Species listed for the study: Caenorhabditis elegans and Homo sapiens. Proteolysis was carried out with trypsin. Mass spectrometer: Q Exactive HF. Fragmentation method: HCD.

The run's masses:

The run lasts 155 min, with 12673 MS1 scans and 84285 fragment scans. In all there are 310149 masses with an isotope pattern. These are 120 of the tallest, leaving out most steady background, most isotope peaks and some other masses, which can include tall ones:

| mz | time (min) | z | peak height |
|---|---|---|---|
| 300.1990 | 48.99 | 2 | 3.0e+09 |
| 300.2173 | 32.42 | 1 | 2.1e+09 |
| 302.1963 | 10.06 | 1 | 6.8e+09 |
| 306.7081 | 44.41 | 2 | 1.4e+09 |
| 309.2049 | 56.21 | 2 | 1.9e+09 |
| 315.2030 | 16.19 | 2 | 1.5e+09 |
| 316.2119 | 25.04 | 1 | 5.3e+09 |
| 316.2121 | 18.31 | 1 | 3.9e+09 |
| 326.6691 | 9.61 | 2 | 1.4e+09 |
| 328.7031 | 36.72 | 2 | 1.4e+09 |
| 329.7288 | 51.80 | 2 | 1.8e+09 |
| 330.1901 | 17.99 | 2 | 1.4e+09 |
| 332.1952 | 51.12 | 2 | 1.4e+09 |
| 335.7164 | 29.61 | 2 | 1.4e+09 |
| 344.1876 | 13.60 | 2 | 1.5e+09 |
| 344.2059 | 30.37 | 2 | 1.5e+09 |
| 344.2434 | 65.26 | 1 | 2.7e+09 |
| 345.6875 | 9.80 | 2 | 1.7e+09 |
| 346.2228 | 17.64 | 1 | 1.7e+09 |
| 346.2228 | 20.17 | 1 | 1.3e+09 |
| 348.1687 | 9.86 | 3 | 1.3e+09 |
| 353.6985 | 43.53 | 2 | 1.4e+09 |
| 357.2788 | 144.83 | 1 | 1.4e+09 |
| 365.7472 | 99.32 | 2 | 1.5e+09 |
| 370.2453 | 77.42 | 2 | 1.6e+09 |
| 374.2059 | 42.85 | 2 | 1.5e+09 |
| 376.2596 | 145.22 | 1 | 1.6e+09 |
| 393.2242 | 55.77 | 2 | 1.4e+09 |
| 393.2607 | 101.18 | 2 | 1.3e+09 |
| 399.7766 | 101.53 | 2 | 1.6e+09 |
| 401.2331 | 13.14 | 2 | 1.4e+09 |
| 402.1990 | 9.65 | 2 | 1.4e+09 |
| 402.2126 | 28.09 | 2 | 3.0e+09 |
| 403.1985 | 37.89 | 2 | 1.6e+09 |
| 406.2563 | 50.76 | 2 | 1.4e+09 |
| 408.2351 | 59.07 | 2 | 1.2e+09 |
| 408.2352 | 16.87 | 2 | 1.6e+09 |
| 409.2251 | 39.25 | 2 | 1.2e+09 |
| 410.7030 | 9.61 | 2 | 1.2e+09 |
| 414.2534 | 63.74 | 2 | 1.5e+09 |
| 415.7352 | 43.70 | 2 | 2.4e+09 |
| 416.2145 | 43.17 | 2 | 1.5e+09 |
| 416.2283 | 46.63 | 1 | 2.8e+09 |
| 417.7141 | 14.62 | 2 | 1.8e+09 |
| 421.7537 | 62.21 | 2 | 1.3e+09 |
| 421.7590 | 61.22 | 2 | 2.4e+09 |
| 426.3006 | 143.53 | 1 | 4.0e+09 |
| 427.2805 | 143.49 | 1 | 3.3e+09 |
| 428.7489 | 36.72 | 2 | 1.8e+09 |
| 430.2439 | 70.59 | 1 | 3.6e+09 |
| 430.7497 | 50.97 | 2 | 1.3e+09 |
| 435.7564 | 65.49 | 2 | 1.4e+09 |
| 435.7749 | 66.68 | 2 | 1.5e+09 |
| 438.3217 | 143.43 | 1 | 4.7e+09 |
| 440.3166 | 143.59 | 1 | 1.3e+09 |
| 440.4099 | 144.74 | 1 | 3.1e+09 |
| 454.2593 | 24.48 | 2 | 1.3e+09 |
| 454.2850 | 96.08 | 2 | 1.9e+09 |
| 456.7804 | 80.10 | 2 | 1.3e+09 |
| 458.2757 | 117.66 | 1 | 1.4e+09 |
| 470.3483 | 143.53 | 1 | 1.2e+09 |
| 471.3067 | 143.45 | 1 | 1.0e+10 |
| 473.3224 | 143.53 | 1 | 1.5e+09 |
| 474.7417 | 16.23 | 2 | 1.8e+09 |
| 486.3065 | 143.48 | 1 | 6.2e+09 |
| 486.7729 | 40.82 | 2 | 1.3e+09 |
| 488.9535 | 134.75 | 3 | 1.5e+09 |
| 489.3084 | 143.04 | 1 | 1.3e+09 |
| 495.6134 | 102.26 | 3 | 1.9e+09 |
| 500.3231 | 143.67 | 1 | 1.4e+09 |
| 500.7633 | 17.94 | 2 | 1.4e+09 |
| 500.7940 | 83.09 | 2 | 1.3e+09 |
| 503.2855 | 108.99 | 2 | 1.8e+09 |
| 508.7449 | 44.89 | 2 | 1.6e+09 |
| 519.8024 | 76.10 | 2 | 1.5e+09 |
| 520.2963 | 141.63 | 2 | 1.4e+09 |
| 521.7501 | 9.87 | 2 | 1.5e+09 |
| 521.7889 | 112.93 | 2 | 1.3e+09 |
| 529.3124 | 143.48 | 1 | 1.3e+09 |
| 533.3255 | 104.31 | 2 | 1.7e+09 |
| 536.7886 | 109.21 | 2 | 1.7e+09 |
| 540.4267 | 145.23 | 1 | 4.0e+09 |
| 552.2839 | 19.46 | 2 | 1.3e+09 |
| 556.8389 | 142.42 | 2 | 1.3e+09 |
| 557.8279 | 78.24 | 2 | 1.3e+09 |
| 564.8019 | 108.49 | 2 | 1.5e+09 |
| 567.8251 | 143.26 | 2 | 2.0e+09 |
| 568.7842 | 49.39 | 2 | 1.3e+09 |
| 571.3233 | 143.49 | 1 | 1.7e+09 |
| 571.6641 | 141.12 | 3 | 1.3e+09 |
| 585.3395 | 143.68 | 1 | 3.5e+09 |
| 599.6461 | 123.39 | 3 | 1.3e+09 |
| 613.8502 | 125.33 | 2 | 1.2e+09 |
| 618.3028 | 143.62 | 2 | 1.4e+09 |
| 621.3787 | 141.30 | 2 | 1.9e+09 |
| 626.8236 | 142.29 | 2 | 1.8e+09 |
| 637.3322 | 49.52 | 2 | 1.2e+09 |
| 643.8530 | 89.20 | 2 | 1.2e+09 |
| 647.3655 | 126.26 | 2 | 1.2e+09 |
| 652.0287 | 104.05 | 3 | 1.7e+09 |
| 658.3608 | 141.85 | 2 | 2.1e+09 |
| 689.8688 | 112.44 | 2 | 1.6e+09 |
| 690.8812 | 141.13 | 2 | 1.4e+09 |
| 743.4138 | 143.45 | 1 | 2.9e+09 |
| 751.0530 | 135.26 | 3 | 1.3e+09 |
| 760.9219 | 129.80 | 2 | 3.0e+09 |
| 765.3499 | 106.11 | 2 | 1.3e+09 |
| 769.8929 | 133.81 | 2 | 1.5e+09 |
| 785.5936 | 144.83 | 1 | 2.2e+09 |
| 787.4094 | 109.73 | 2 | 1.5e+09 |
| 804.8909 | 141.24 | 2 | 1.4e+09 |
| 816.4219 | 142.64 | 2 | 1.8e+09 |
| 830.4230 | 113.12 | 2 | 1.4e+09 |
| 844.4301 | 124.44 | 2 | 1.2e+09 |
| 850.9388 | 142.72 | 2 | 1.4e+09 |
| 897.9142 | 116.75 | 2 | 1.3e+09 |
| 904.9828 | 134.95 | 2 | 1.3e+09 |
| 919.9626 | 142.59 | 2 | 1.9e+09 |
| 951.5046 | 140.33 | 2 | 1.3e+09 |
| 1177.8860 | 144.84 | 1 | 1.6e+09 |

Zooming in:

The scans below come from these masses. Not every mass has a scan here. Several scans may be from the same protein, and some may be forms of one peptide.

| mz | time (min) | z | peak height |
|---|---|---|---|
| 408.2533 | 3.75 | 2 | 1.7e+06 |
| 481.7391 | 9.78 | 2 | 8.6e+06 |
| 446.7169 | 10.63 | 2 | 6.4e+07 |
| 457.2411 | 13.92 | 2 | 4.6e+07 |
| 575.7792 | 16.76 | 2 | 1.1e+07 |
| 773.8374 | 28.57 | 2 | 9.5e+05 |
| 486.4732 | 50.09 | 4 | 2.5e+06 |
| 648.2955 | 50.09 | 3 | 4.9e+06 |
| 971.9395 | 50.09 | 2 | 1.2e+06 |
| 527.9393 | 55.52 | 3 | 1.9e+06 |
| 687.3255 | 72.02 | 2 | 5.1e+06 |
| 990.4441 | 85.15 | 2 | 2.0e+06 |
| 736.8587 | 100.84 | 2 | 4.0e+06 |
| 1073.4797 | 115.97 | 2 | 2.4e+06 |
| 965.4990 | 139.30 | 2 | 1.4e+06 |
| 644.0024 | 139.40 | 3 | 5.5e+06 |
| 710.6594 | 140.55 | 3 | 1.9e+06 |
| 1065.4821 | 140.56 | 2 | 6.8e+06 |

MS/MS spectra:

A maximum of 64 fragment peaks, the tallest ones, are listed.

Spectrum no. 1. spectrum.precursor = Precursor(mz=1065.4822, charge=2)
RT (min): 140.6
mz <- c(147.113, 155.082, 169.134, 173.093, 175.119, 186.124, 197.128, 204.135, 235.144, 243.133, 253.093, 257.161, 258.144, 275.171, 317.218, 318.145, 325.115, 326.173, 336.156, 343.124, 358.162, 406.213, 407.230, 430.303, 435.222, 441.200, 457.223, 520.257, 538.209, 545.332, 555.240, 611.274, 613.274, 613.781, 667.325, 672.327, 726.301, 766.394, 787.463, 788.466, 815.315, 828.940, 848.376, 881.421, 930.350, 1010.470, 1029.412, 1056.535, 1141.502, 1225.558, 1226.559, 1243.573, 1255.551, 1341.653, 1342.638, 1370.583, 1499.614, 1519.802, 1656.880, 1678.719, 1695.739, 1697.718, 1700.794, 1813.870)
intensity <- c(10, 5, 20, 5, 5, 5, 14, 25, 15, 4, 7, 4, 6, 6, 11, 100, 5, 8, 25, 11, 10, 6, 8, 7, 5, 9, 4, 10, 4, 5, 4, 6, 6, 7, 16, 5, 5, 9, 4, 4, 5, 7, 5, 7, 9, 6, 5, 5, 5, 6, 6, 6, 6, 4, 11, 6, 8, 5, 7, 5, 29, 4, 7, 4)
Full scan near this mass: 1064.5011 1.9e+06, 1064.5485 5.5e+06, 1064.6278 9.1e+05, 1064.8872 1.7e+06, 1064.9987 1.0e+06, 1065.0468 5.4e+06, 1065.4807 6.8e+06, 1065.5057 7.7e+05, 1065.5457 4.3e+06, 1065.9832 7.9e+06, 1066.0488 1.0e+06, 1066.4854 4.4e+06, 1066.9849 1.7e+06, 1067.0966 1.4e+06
Suggested sequence: ATYVPVEDNMEDVFNMQK (confidence 99%)
Annotation: 147.113: y1 | 155.082: b2-H2O | 169.134: internal VP-CO | 173.093: b2 | 197.128: internal VP | 257.161: y2-H2O | 258.144: y2-NH3 | 275.171: y2 | 318.145: b3-H2O | 326.173: internal PVE | 336.156: b3 | 406.213: y3 | 407.230: a4 | 435.222: b4 | 441.200: internal PVED | 520.257: y4 | 555.240: internal PVEDN | 667.325: y5 | 766.394: y6 | 848.376: y14^2+ | 881.421: y7 | 1010.470: y8 | 1141.502: y9 | 1255.551: y10 | 1370.583: y11 | 1499.614: y12 | 1678.719: y14-NH3 | 1695.739: y14

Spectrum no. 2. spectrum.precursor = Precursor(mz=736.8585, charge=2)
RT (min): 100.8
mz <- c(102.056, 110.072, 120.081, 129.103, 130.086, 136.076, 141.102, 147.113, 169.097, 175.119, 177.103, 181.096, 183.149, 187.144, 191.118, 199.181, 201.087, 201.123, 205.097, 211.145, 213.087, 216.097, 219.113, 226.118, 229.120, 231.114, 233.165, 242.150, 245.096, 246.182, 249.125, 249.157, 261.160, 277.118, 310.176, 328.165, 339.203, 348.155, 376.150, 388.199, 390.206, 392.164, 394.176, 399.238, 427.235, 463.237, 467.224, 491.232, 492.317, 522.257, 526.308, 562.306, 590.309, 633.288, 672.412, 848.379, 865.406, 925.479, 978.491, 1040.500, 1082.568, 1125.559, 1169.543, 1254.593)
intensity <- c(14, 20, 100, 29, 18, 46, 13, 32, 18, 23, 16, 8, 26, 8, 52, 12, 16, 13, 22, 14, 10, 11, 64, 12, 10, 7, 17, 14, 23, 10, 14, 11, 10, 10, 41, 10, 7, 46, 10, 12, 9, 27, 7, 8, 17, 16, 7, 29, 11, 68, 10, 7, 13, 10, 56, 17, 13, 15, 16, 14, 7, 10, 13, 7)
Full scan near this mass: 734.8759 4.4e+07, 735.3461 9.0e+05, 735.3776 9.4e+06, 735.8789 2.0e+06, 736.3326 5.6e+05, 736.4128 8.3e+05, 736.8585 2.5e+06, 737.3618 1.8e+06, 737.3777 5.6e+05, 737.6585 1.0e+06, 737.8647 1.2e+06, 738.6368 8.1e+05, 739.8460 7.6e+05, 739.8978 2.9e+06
Suggested sequence: FAEFLQSQPDYK (confidence 99%)
Annotation: 102.056: imm E | 120.081: imm F | 129.103: y1-H2O | 130.086: y1-NH3 | 136.076: imm Y | 147.113: y1 | 191.118: a2 | 201.087: internal AE | 213.087: internal PD | 216.097: internal QS | 219.113: b2 | 226.118: internal QP | 233.165: internal FL-CO | 242.150: internal LQ | 249.125: internal EF-CO | 261.160: internal FL | 277.118: internal EF | 310.176: y2 | 348.155: b3 | 376.150: internal PDY | 522.257: y4 | 633.288: y5-NH3 | 848.379: y7-NH3 | 865.406: y7 | 978.491: y8 | 1125.559: y9 | 1254.593: y10

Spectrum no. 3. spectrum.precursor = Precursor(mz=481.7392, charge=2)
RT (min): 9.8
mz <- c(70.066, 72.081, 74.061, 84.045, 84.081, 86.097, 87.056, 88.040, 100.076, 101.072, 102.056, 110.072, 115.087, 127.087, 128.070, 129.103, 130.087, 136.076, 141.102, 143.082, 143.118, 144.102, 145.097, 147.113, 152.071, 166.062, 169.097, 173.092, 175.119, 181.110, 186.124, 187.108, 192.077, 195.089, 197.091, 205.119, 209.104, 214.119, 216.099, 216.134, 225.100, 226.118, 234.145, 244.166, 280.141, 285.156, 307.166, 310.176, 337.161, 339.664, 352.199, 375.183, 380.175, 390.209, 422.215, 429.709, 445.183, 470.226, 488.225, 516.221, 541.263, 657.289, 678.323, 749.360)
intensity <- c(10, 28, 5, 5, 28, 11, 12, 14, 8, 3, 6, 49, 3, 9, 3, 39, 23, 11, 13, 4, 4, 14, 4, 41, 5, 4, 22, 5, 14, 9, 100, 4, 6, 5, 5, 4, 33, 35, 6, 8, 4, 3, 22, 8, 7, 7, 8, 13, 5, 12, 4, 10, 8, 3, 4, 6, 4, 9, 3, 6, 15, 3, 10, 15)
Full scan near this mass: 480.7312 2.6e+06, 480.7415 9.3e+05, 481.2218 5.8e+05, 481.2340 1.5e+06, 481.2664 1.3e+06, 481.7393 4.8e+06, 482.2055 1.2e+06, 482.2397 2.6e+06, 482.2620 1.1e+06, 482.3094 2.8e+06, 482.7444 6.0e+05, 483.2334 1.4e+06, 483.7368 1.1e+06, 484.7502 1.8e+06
Suggested sequence: no confident match

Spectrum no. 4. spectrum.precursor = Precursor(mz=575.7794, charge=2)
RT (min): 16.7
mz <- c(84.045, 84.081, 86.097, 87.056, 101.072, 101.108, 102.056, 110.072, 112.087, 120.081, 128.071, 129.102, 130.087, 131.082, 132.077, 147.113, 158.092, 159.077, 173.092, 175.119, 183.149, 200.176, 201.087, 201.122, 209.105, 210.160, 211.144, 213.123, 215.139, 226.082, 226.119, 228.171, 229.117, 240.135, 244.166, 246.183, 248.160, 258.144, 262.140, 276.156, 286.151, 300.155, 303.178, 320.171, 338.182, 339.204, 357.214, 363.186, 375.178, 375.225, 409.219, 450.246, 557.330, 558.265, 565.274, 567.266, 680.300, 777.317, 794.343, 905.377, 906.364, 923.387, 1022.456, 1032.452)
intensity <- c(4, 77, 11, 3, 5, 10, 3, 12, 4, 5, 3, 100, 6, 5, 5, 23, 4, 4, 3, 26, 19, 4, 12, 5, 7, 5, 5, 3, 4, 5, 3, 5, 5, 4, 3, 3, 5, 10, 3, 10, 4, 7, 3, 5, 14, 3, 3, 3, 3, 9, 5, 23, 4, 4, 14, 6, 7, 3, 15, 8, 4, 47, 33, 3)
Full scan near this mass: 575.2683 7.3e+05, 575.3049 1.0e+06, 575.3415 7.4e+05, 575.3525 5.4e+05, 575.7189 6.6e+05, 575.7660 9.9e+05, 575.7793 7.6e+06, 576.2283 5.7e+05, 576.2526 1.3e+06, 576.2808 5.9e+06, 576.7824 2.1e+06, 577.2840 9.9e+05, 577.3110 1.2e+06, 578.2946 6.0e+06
Suggested sequence: KVENDDFQR (confidence 99%)
Annotation: 84.045: imm E-H2O | 84.081: imm K-NH3 | 87.056: imm N | 101.072: imm Q | 101.108: a1 | 102.056: imm E | 112.087: imm R-NH3 | 120.081: imm F | 158.092: y1-NH3 | 175.119: y1 | 200.176: a2 | 210.160: b2-H2O | 211.144: b2-NH3 | 228.171: b2 | 286.151: y2-NH3 | 303.178: y2 | 339.204: b3-H2O | 357.214: b3 | 450.246: y3 | 565.274: y4 | 567.266: p-NH3^2+ | 680.300: y5 | 777.317: y6-NH3 | 794.343: y6 | 905.377: y7-H2O | 906.364: y7-NH3 | 923.387: y7 | 1022.456: y8

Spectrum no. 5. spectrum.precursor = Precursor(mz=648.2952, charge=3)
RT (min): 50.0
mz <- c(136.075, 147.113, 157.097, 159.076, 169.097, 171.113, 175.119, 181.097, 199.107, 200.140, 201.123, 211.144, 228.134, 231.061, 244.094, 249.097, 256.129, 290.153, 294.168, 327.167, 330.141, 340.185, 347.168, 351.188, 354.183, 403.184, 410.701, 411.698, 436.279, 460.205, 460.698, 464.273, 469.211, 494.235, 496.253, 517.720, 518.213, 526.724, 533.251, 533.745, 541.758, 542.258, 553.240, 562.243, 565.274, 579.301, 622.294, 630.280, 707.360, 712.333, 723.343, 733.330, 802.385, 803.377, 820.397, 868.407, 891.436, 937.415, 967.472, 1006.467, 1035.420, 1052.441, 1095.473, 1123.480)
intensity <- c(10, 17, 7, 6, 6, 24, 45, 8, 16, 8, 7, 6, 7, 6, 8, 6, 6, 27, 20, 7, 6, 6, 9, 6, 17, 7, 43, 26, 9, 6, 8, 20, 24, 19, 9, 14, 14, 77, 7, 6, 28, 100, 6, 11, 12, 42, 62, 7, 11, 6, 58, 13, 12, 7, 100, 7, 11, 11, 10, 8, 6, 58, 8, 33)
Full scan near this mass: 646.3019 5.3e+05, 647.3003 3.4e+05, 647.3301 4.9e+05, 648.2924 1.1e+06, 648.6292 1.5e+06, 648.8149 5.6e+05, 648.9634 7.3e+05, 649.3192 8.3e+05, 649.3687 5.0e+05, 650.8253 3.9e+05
Suggested sequence: RHGLDQDDDAPTGAFGDR (confidence 99%)
Annotation: 159.076: internal TG | 169.097: internal AP | 171.113: internal GL | 175.119: y1 | 181.097: internal PT-H2O | 199.107: internal PT | 231.061: internal DD | 244.094: internal DQ | 256.129: internal PTG | 290.153: b5^2+ | 294.168: b2 | 327.167: internal APTG | 330.141: y3-NH3 | 347.168: y3 | 351.188: b3 | 354.183: b6^2+ | 403.184: b7-NH3^2+ | 410.701: y8^2+ | 411.698: b7^2+ | 436.279: a4 | 460.205: b8-H2O^2+ | 460.698: b8-NH3^2+ | 464.273: b4 | 469.211: b8^2+ | 494.235: y4 | 517.720: b9-H2O^2+ | 518.213: b9-NH3^2+ | 526.724: b9^2+ | 553.240: b10-H2O^2+ | 562.243: b10^2+ | 565.274: y5 | 579.301: b5 | 622.294: y6 | 707.360: b6 | 723.343: y7 | 802.385: y8-H2O | 820.397: y8 | 891.436: y9 | 937.415: b8 | 1006.467: y10 | 1035.420: b9-NH3 | 1052.441: b9 | 1123.480: b10

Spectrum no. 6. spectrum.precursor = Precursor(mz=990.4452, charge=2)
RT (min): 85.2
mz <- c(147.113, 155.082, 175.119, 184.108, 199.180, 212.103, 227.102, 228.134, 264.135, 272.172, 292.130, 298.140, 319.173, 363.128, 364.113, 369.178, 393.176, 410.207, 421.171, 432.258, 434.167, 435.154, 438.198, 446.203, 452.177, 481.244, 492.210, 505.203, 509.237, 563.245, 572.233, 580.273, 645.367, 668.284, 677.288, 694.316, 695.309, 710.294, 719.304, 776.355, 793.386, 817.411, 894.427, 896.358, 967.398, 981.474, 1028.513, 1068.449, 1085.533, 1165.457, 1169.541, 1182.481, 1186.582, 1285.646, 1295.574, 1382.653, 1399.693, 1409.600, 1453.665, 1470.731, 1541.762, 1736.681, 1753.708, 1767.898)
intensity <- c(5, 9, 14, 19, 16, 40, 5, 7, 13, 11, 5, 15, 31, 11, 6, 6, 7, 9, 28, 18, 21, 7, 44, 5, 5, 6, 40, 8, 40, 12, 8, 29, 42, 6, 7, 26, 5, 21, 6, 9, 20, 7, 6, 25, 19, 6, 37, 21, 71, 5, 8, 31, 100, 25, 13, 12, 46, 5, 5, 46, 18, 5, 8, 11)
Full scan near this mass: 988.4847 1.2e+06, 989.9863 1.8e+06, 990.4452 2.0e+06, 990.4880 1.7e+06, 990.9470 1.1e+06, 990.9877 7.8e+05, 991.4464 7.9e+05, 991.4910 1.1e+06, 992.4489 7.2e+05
Suggested sequence: no confident match

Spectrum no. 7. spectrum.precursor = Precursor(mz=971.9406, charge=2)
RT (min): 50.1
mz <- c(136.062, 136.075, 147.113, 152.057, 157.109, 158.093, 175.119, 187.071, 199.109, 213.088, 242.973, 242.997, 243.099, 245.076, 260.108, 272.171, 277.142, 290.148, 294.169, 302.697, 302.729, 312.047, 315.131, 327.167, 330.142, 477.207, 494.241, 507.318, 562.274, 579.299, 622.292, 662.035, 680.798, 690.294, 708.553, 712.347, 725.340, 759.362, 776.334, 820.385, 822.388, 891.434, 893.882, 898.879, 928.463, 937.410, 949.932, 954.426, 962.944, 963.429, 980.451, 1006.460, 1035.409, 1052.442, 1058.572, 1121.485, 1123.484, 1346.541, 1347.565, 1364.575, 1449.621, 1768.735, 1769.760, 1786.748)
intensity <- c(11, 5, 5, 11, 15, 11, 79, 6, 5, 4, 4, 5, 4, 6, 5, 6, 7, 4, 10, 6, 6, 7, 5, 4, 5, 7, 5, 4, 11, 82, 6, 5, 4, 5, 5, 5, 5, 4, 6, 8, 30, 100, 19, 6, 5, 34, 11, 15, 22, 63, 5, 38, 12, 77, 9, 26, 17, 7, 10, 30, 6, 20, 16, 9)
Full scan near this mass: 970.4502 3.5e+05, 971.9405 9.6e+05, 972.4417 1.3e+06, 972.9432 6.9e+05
The same neutral mass as scan 5, at another charge and at about the same time. Recurring here: that scan's b9, b10, y1, y4, y6, y8, y9 and y10.
Suggested sequence: RHGLDQDDDAPTGAFGDR (confidence 99%)
Annotation: 157.109: y1-H2O | 158.093: y1-NH3 | 175.119: y1 | 187.071: internal DA | 199.109: internal PT | 277.142: b2-NH3 | 290.148: y2 | 294.169: b2 | 327.167: internal APTG | 330.142: y3-NH3 | 477.207: y4-NH3 | 494.241: y4 | 562.274: b5-NH3 | 579.299: b5 | 622.292: y6 | 680.798: b13-H2O^2+ | 820.385: y8 | 822.388: b7 | 891.434: y9 | 893.882: y17^2+ | 937.410: b8 | 962.944: p-H2O^2+ | 963.429: p-NH3^2+ | 1006.460: y10 | 1035.409: b9-NH3 | 1052.442: b9 | 1121.485: y11 | 1123.484: b10 | 1346.541: y13-H2O | 1347.565: y13-NH3 | 1364.575: y13 | 1449.621: b14 | 1768.735: b17 | 1769.760: y17-NH3 | 1786.748: y17

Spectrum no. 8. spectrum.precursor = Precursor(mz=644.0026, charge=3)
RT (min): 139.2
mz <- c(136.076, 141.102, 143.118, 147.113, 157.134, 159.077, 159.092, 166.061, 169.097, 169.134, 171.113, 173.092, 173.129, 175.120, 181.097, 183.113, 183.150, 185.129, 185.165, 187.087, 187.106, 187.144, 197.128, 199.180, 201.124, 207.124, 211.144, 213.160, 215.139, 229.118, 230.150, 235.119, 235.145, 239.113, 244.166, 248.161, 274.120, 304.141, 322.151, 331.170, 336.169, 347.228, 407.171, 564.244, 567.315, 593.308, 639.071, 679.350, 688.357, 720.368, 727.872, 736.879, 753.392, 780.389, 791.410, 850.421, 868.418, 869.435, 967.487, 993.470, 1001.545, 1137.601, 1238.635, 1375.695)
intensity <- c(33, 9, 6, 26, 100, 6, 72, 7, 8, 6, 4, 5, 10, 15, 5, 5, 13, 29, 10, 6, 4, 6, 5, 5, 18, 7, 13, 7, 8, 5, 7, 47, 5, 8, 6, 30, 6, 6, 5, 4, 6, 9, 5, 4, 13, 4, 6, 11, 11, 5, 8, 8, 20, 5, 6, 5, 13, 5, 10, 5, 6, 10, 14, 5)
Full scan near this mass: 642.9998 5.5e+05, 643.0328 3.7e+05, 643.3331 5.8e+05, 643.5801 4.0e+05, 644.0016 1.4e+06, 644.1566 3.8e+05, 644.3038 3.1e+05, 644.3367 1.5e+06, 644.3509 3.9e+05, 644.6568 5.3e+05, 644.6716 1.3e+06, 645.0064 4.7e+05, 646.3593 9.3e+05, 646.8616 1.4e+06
Suggested sequence: ALWSPHTGIVDWGYVTK (confidence 99%)
Annotation: 136.076: imm Y | 143.118: internal GI-CO | 147.113: y1 | 157.134: a2 | 159.077: internal TG | 159.092: imm W | 171.113: internal GI | 173.129: internal VT-CO | 183.113: internal VT-H2O | 185.129: b2 | 185.165: internal IV-CO | 201.124: internal VT | 207.124: internal PH-CO | 213.160: internal IV | 230.150: y2-H2O | 235.119: internal PH | 239.113: internal HT | 248.161: y2 | 274.120: internal WS | 304.141: internal SPH-H2O | 322.151: internal SPH | 336.169: internal PHT | 347.228: y3 | 407.171: internal WGY | 567.315: y5 | 679.350: y12-H2O^2+ | 688.357: y12^2+ | 727.872: y13-H2O^2+ | 736.879: y13^2+ | 753.392: y6 | 780.389: y14^2+ | 850.421: b8 | 868.418: y7 | 967.487: y8 | 1137.601: y10 | 1238.635: y11 | 1375.695: y12

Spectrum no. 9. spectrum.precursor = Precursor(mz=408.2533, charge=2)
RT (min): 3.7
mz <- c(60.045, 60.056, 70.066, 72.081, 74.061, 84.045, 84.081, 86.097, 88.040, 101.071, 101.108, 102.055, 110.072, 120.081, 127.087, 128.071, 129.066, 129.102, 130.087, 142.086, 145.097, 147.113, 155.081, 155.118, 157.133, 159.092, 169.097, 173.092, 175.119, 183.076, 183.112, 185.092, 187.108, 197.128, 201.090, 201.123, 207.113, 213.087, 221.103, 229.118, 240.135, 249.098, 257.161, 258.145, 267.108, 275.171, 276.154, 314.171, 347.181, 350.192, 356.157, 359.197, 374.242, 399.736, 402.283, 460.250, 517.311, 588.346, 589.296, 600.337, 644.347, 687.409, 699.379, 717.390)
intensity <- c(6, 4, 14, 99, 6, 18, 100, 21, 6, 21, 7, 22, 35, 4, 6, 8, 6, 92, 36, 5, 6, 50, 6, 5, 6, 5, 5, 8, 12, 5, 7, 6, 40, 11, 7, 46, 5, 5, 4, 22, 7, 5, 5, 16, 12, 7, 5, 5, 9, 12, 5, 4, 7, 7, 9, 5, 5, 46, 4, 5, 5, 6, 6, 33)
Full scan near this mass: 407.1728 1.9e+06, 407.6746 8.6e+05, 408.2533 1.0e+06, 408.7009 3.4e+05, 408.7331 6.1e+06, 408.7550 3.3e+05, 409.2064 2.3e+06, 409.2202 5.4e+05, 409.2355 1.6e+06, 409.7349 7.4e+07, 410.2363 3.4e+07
Suggested sequence: EALKVQK (confidence 65%); or KAEIVQK (confidence 5%); or KAELVQK (confidence 5%)
Annotation for the leading candidate: 72.081: imm V | 84.045: imm E-H2O | 84.081: imm K-NH3 | 86.097: imm L/I | 101.071: imm Q | 101.108: imm K | 102.055: a1 | 129.102: y1-H2O | 130.087: y1-NH3 | 147.113: y1 | 173.092: a2 | 183.076: b2-H2O | 257.161: y2-H2O | 258.145: y2-NH3 | 275.171: y2 | 314.171: b3 | 374.242: y3 | 399.736: p-NH3^2+

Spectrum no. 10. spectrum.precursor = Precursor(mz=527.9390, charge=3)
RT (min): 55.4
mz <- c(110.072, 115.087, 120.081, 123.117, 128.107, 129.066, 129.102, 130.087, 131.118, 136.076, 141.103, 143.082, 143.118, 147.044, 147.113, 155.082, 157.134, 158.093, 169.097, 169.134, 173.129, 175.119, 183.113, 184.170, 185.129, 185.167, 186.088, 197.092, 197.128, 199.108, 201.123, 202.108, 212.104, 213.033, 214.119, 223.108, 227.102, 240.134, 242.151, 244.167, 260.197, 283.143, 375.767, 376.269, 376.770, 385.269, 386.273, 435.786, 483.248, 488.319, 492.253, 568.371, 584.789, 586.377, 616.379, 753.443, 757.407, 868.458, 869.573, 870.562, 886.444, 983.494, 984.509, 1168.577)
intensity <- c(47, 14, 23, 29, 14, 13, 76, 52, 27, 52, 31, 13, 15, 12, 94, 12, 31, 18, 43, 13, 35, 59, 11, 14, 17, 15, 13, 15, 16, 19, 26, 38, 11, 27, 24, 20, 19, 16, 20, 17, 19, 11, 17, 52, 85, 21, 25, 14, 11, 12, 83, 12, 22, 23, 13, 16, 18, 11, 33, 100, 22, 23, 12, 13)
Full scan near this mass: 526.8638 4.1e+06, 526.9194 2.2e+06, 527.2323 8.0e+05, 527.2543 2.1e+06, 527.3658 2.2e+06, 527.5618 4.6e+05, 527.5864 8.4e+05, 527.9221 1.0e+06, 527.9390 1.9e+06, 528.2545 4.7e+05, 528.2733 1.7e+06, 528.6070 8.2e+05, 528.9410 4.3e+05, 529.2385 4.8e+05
Suggested sequence: VNSINADDHQLTVR (confidence 99%)
Annotation: 110.072: imm H | 158.093: y1-NH3 | 175.119: y1 | 197.092: b2-NH3 | 214.119: b2 | 283.143: b3-H2O | 483.248: y8-H2O^2+ | 488.319: y4 | 492.253: y8^2+ | 584.789: y10^2+ | 616.379: y5 | 753.443: y6 | 868.458: y7 | 983.494: y8 | 1168.577: y10

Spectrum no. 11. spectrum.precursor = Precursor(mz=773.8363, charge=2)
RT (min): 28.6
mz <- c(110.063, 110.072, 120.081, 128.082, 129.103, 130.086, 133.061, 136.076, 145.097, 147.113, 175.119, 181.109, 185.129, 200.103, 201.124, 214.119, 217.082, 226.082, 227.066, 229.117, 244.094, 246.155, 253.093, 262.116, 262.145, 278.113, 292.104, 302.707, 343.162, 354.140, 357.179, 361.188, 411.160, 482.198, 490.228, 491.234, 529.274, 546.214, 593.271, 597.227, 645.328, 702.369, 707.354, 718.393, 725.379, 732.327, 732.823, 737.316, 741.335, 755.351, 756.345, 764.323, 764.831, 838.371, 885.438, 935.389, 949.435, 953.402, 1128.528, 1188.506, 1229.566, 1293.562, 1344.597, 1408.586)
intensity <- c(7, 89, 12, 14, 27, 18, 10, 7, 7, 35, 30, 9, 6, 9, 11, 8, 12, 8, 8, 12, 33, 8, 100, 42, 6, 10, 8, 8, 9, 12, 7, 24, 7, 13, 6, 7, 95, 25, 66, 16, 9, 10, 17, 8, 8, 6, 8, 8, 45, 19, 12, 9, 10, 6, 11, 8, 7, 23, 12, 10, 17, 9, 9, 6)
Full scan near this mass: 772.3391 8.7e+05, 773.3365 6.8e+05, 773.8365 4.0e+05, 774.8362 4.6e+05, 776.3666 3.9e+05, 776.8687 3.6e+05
Suggested sequence: HDTGADQIDPSSM(ox)R as its M+1 isotope (confidence 85%); or HDTGADQIDP(ox)SSMR as its M+1 isotope (confidence 15%)
The fragments leave the site open.
Annotation for the leading candidate: 110.072: imm H | 175.119: y1 | 244.094: internal GAD | 253.093: b2 | 354.140: b3 | 357.179: internal DQI | 411.160: b4 | 482.198: b5 | 529.274: y5-CH4SO | 593.271: y5 | 597.227: b6 | 741.335: p-CH4SO^2+ | 764.323: p-H2O^2+ | 764.831: p-NH3^2+ | 838.371: b8 | 885.438: y8-CH4SO | 935.389: b9-H2O | 949.435: y8 | 953.402: b9 | 1128.528: y11-CH4SO | 1229.566: y12-CH4SO | 1293.562: y12 | 1344.597: y13-CH4SO | 1408.586: y13

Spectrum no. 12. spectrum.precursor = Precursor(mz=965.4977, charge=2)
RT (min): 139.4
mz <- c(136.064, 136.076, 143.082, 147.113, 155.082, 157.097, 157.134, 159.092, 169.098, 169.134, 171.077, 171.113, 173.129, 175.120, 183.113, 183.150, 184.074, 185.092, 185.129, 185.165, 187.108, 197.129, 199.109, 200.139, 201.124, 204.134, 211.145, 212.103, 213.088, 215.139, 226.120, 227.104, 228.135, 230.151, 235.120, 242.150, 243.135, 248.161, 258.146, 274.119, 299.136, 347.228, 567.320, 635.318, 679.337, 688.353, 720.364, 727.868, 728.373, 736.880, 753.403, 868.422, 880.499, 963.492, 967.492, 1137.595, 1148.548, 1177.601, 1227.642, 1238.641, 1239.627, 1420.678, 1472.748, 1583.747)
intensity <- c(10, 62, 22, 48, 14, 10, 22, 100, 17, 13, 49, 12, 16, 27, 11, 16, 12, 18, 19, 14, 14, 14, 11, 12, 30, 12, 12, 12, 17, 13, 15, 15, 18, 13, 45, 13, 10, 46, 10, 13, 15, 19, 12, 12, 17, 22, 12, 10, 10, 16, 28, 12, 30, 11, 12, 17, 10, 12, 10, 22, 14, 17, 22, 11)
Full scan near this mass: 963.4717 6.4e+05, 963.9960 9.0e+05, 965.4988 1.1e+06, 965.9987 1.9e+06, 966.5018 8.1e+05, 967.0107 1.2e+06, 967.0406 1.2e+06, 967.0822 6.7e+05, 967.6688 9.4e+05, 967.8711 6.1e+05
Same neutral mass as scan 8, at another charge and at about the same time. Shared peaks include that scan's y5, y6, y7, y8, y10, y11, y12^2+ and y13^2+.
Suggested sequence: ALWSPHTGIVDWGYVTK (confidence 99%)
Annotation: 136.076: imm Y | 147.113: y1 | 157.097: internal SP-CO | 157.134: a2 | 159.092: imm W | 171.113: internal GI | 173.129: internal VT-CO | 183.113: internal VT-H2O | 185.092: internal SP | 185.129: b2 | 201.124: internal VT | 230.151: y2-H2O | 235.120: internal PH | 248.161: y2 | 274.119: internal WS | 347.228: y3 | 567.320: y5 | 688.353: y12^2+ | 727.868: y13-H2O^2+ | 728.373: y13-NH3^2+ | 736.880: y13^2+ | 753.403: y6 | 868.422: y7 | 963.492: b9 | 967.492: y8 | 1137.595: y10 | 1177.601: b11 | 1238.641: y11 | 1472.748: y13 | 1583.747: b14

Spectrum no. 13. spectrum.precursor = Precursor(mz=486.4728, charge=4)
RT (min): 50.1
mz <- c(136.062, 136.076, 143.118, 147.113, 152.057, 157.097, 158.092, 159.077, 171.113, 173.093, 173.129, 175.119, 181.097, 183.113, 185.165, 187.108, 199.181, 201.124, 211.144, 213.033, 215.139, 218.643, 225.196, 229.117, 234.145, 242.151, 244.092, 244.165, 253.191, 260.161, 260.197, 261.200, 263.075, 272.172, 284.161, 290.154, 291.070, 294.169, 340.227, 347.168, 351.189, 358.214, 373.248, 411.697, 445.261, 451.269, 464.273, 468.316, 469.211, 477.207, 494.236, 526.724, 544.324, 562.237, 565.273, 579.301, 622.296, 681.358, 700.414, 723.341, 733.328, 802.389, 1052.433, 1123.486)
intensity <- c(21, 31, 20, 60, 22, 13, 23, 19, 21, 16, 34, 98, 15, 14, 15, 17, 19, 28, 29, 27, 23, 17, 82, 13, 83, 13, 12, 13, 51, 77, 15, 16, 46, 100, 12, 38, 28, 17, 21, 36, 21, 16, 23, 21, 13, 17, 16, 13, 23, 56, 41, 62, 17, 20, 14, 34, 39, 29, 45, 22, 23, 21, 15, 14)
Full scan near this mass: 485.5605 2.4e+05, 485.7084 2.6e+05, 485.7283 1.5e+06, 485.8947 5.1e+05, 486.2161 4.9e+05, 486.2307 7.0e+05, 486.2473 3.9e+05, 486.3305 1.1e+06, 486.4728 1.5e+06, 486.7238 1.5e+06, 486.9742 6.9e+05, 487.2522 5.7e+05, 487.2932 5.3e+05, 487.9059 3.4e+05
Same neutral mass as scan 5, at another charge and at about the same time. Recurring here: scan 5's b10, b10^2+, y1, y3, y4, y5, y6 and y7.
Suggested sequence: RHGLDQDDDAPTGAFGDR (confidence 99%)
Annotation: 158.092: y1-NH3 | 175.119: y1 | 290.154: b5^2+ | 294.169: b2 | 347.168: y3 | 351.189: b3 | 411.697: b7^2+ | 464.273: b4 | 469.211: b8^2+ | 477.207: y4-NH3 | 494.236: y4 | 526.724: b9^2+ | 562.237: b10^2+ | 565.273: y5 | 579.301: b5 | 622.296: y6 | 723.341: y7 | 802.389: y8-H2O | 1052.433: b9 | 1123.486: b10

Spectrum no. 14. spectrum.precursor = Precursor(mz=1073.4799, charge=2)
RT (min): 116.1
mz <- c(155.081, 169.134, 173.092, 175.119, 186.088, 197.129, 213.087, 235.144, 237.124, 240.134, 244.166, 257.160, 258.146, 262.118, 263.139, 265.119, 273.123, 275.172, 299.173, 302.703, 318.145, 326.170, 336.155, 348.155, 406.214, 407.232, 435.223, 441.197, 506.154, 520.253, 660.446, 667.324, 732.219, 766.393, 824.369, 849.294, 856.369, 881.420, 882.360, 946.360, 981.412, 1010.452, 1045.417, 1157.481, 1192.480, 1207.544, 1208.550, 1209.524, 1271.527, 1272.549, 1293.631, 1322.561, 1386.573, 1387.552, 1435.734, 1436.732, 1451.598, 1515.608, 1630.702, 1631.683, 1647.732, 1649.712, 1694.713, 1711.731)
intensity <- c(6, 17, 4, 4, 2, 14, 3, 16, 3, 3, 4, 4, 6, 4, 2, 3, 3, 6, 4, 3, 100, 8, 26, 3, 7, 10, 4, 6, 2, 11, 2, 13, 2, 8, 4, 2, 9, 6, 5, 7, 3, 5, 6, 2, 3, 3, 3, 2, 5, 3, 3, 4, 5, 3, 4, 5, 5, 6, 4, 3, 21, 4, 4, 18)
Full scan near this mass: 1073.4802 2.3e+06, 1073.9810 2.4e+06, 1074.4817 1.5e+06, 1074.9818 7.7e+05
Relative to scan 1, the neutral mass is about 16.00 Da heavier. Recurring here: scan 1's b4, y2, y3, y4, y5, y6, y7 and y8. Moved by the same mass, divided by the ion's charge: that scan's y11 to 1386.573, y12 to 1515.608, y14 to 1711.731, y14^2+ to 856.369.
Suggested sequence: ATYVPVEDNM(ox)EDVFNMQK (confidence 99%)
Annotation: 155.081: b2-H2O | 169.134: internal VP-CO | 173.092: b2 | 197.129: internal VP | 235.144: internal YV-CO | 237.124: internal TY-CO | 257.160: y2-H2O | 258.146: y2-NH3 | 262.118: internal FN | 263.139: internal YV | 265.119: internal TY | 275.172: y2 | 318.145: b3-H2O | 326.170: internal PVE | 336.155: b3 | 406.214: y3 | 407.232: a4 | 435.223: b4 | 441.197: internal PVED | 506.154: internal EDNM(ox) | 520.253: y4 | 667.324: y5 | 766.393: y6 | 824.369: y14-CH4SO^2+ | 856.369: y14^2+ | 881.420: y7 | 1010.452: y8 | 1207.544: y10-CH4SO | 1208.550: y10-CH4SO isotope | 1322.561: y11-CH4SO | 1386.573: y11 | 1515.608: y12 | 1647.732: y14-CH4SO | 1694.713: y14-NH3 | 1711.731: y14

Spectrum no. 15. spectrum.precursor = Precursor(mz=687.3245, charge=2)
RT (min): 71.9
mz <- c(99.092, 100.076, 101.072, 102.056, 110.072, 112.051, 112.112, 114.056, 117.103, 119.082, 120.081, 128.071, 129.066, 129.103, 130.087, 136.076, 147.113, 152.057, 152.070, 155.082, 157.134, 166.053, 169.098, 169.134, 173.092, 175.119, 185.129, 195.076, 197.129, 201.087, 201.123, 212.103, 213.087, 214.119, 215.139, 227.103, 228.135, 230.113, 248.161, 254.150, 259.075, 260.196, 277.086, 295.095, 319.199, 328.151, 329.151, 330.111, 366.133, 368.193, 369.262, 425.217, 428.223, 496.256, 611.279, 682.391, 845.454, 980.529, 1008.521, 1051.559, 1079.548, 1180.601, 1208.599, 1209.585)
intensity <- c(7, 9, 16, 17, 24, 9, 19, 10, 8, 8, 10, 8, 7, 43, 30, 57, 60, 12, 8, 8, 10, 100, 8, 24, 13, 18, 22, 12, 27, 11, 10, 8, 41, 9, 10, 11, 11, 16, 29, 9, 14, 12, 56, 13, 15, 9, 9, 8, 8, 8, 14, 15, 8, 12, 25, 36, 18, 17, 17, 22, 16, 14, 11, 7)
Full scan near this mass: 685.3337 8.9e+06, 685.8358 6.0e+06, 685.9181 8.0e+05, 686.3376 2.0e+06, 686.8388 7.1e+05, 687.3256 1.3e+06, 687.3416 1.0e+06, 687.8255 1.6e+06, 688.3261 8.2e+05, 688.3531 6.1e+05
Suggested sequence: VLRPTDYYAEM(ox) (confidence 99%)
Annotation: 102.056: imm E | 136.076: imm Y | 166.053: y1 | 277.086: y2-H2O | 295.095: y2 | 366.133: y3 | 369.262: b3 | 496.256: b8-NH3^2+ | 682.391: b6 | 845.454: b7 | 980.529: a8 | 1008.521: b8 | 1051.559: a9 | 1079.548: b9 | 1180.601: a10 | 1208.599: b10

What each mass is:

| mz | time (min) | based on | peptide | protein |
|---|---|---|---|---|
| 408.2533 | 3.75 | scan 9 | EALKVQK (uncertain) | - |
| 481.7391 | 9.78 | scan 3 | unknown | - |
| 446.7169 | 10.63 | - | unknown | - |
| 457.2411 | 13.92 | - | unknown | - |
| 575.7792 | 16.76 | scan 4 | KVENDDFQR | C18A3.3 |
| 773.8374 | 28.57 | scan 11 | HDTGADQIDPSSM(ox)R as its M+1 isotope (site uncertain) | wdr-46 |
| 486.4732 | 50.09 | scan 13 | RHGLDQDDDAPTGAFGDR | C18A3.3 |
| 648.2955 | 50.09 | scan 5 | RHGLDQDDDAPTGAFGDR | C18A3.3 |
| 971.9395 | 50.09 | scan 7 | RHGLDQDDDAPTGAFGDR | C18A3.3 |
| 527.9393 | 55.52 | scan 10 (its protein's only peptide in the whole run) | VNSINADDHQLTVR | perm-5 (rests on one peptide) |
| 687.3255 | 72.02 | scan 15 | VLRPTDYYAEM(ox) | C18A3.3 |
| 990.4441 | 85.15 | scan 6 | unknown | - |
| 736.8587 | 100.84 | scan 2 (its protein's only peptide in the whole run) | FAEFLQSQPDYK | ADP-ribosylation factor GTPase-activating protein 1 (P90904) (rests on one peptide) |
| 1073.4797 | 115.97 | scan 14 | ATYVPVEDNM(ox)EDVFNMQK | glh-1 |
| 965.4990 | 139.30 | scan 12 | ALWSPHTGIVDWGYVTK | Y45G12B.3 |
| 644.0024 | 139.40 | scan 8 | ALWSPHTGIVDWGYVTK | Y45G12B.3 |
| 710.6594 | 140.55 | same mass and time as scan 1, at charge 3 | ATYVPVEDNMEDVFNMQK | glh-1 |
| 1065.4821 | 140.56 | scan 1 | ATYVPVEDNMEDVFNMQK | glh-1 |

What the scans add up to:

- Scans 4, 5, 7, 13 and 15: 3 peptides of Probable rRNA-processing protein EBP2 homolog (C18A3.3, Q09958). These scans cover residues 121-129, 155-165 and 244-261 of its 340 residues.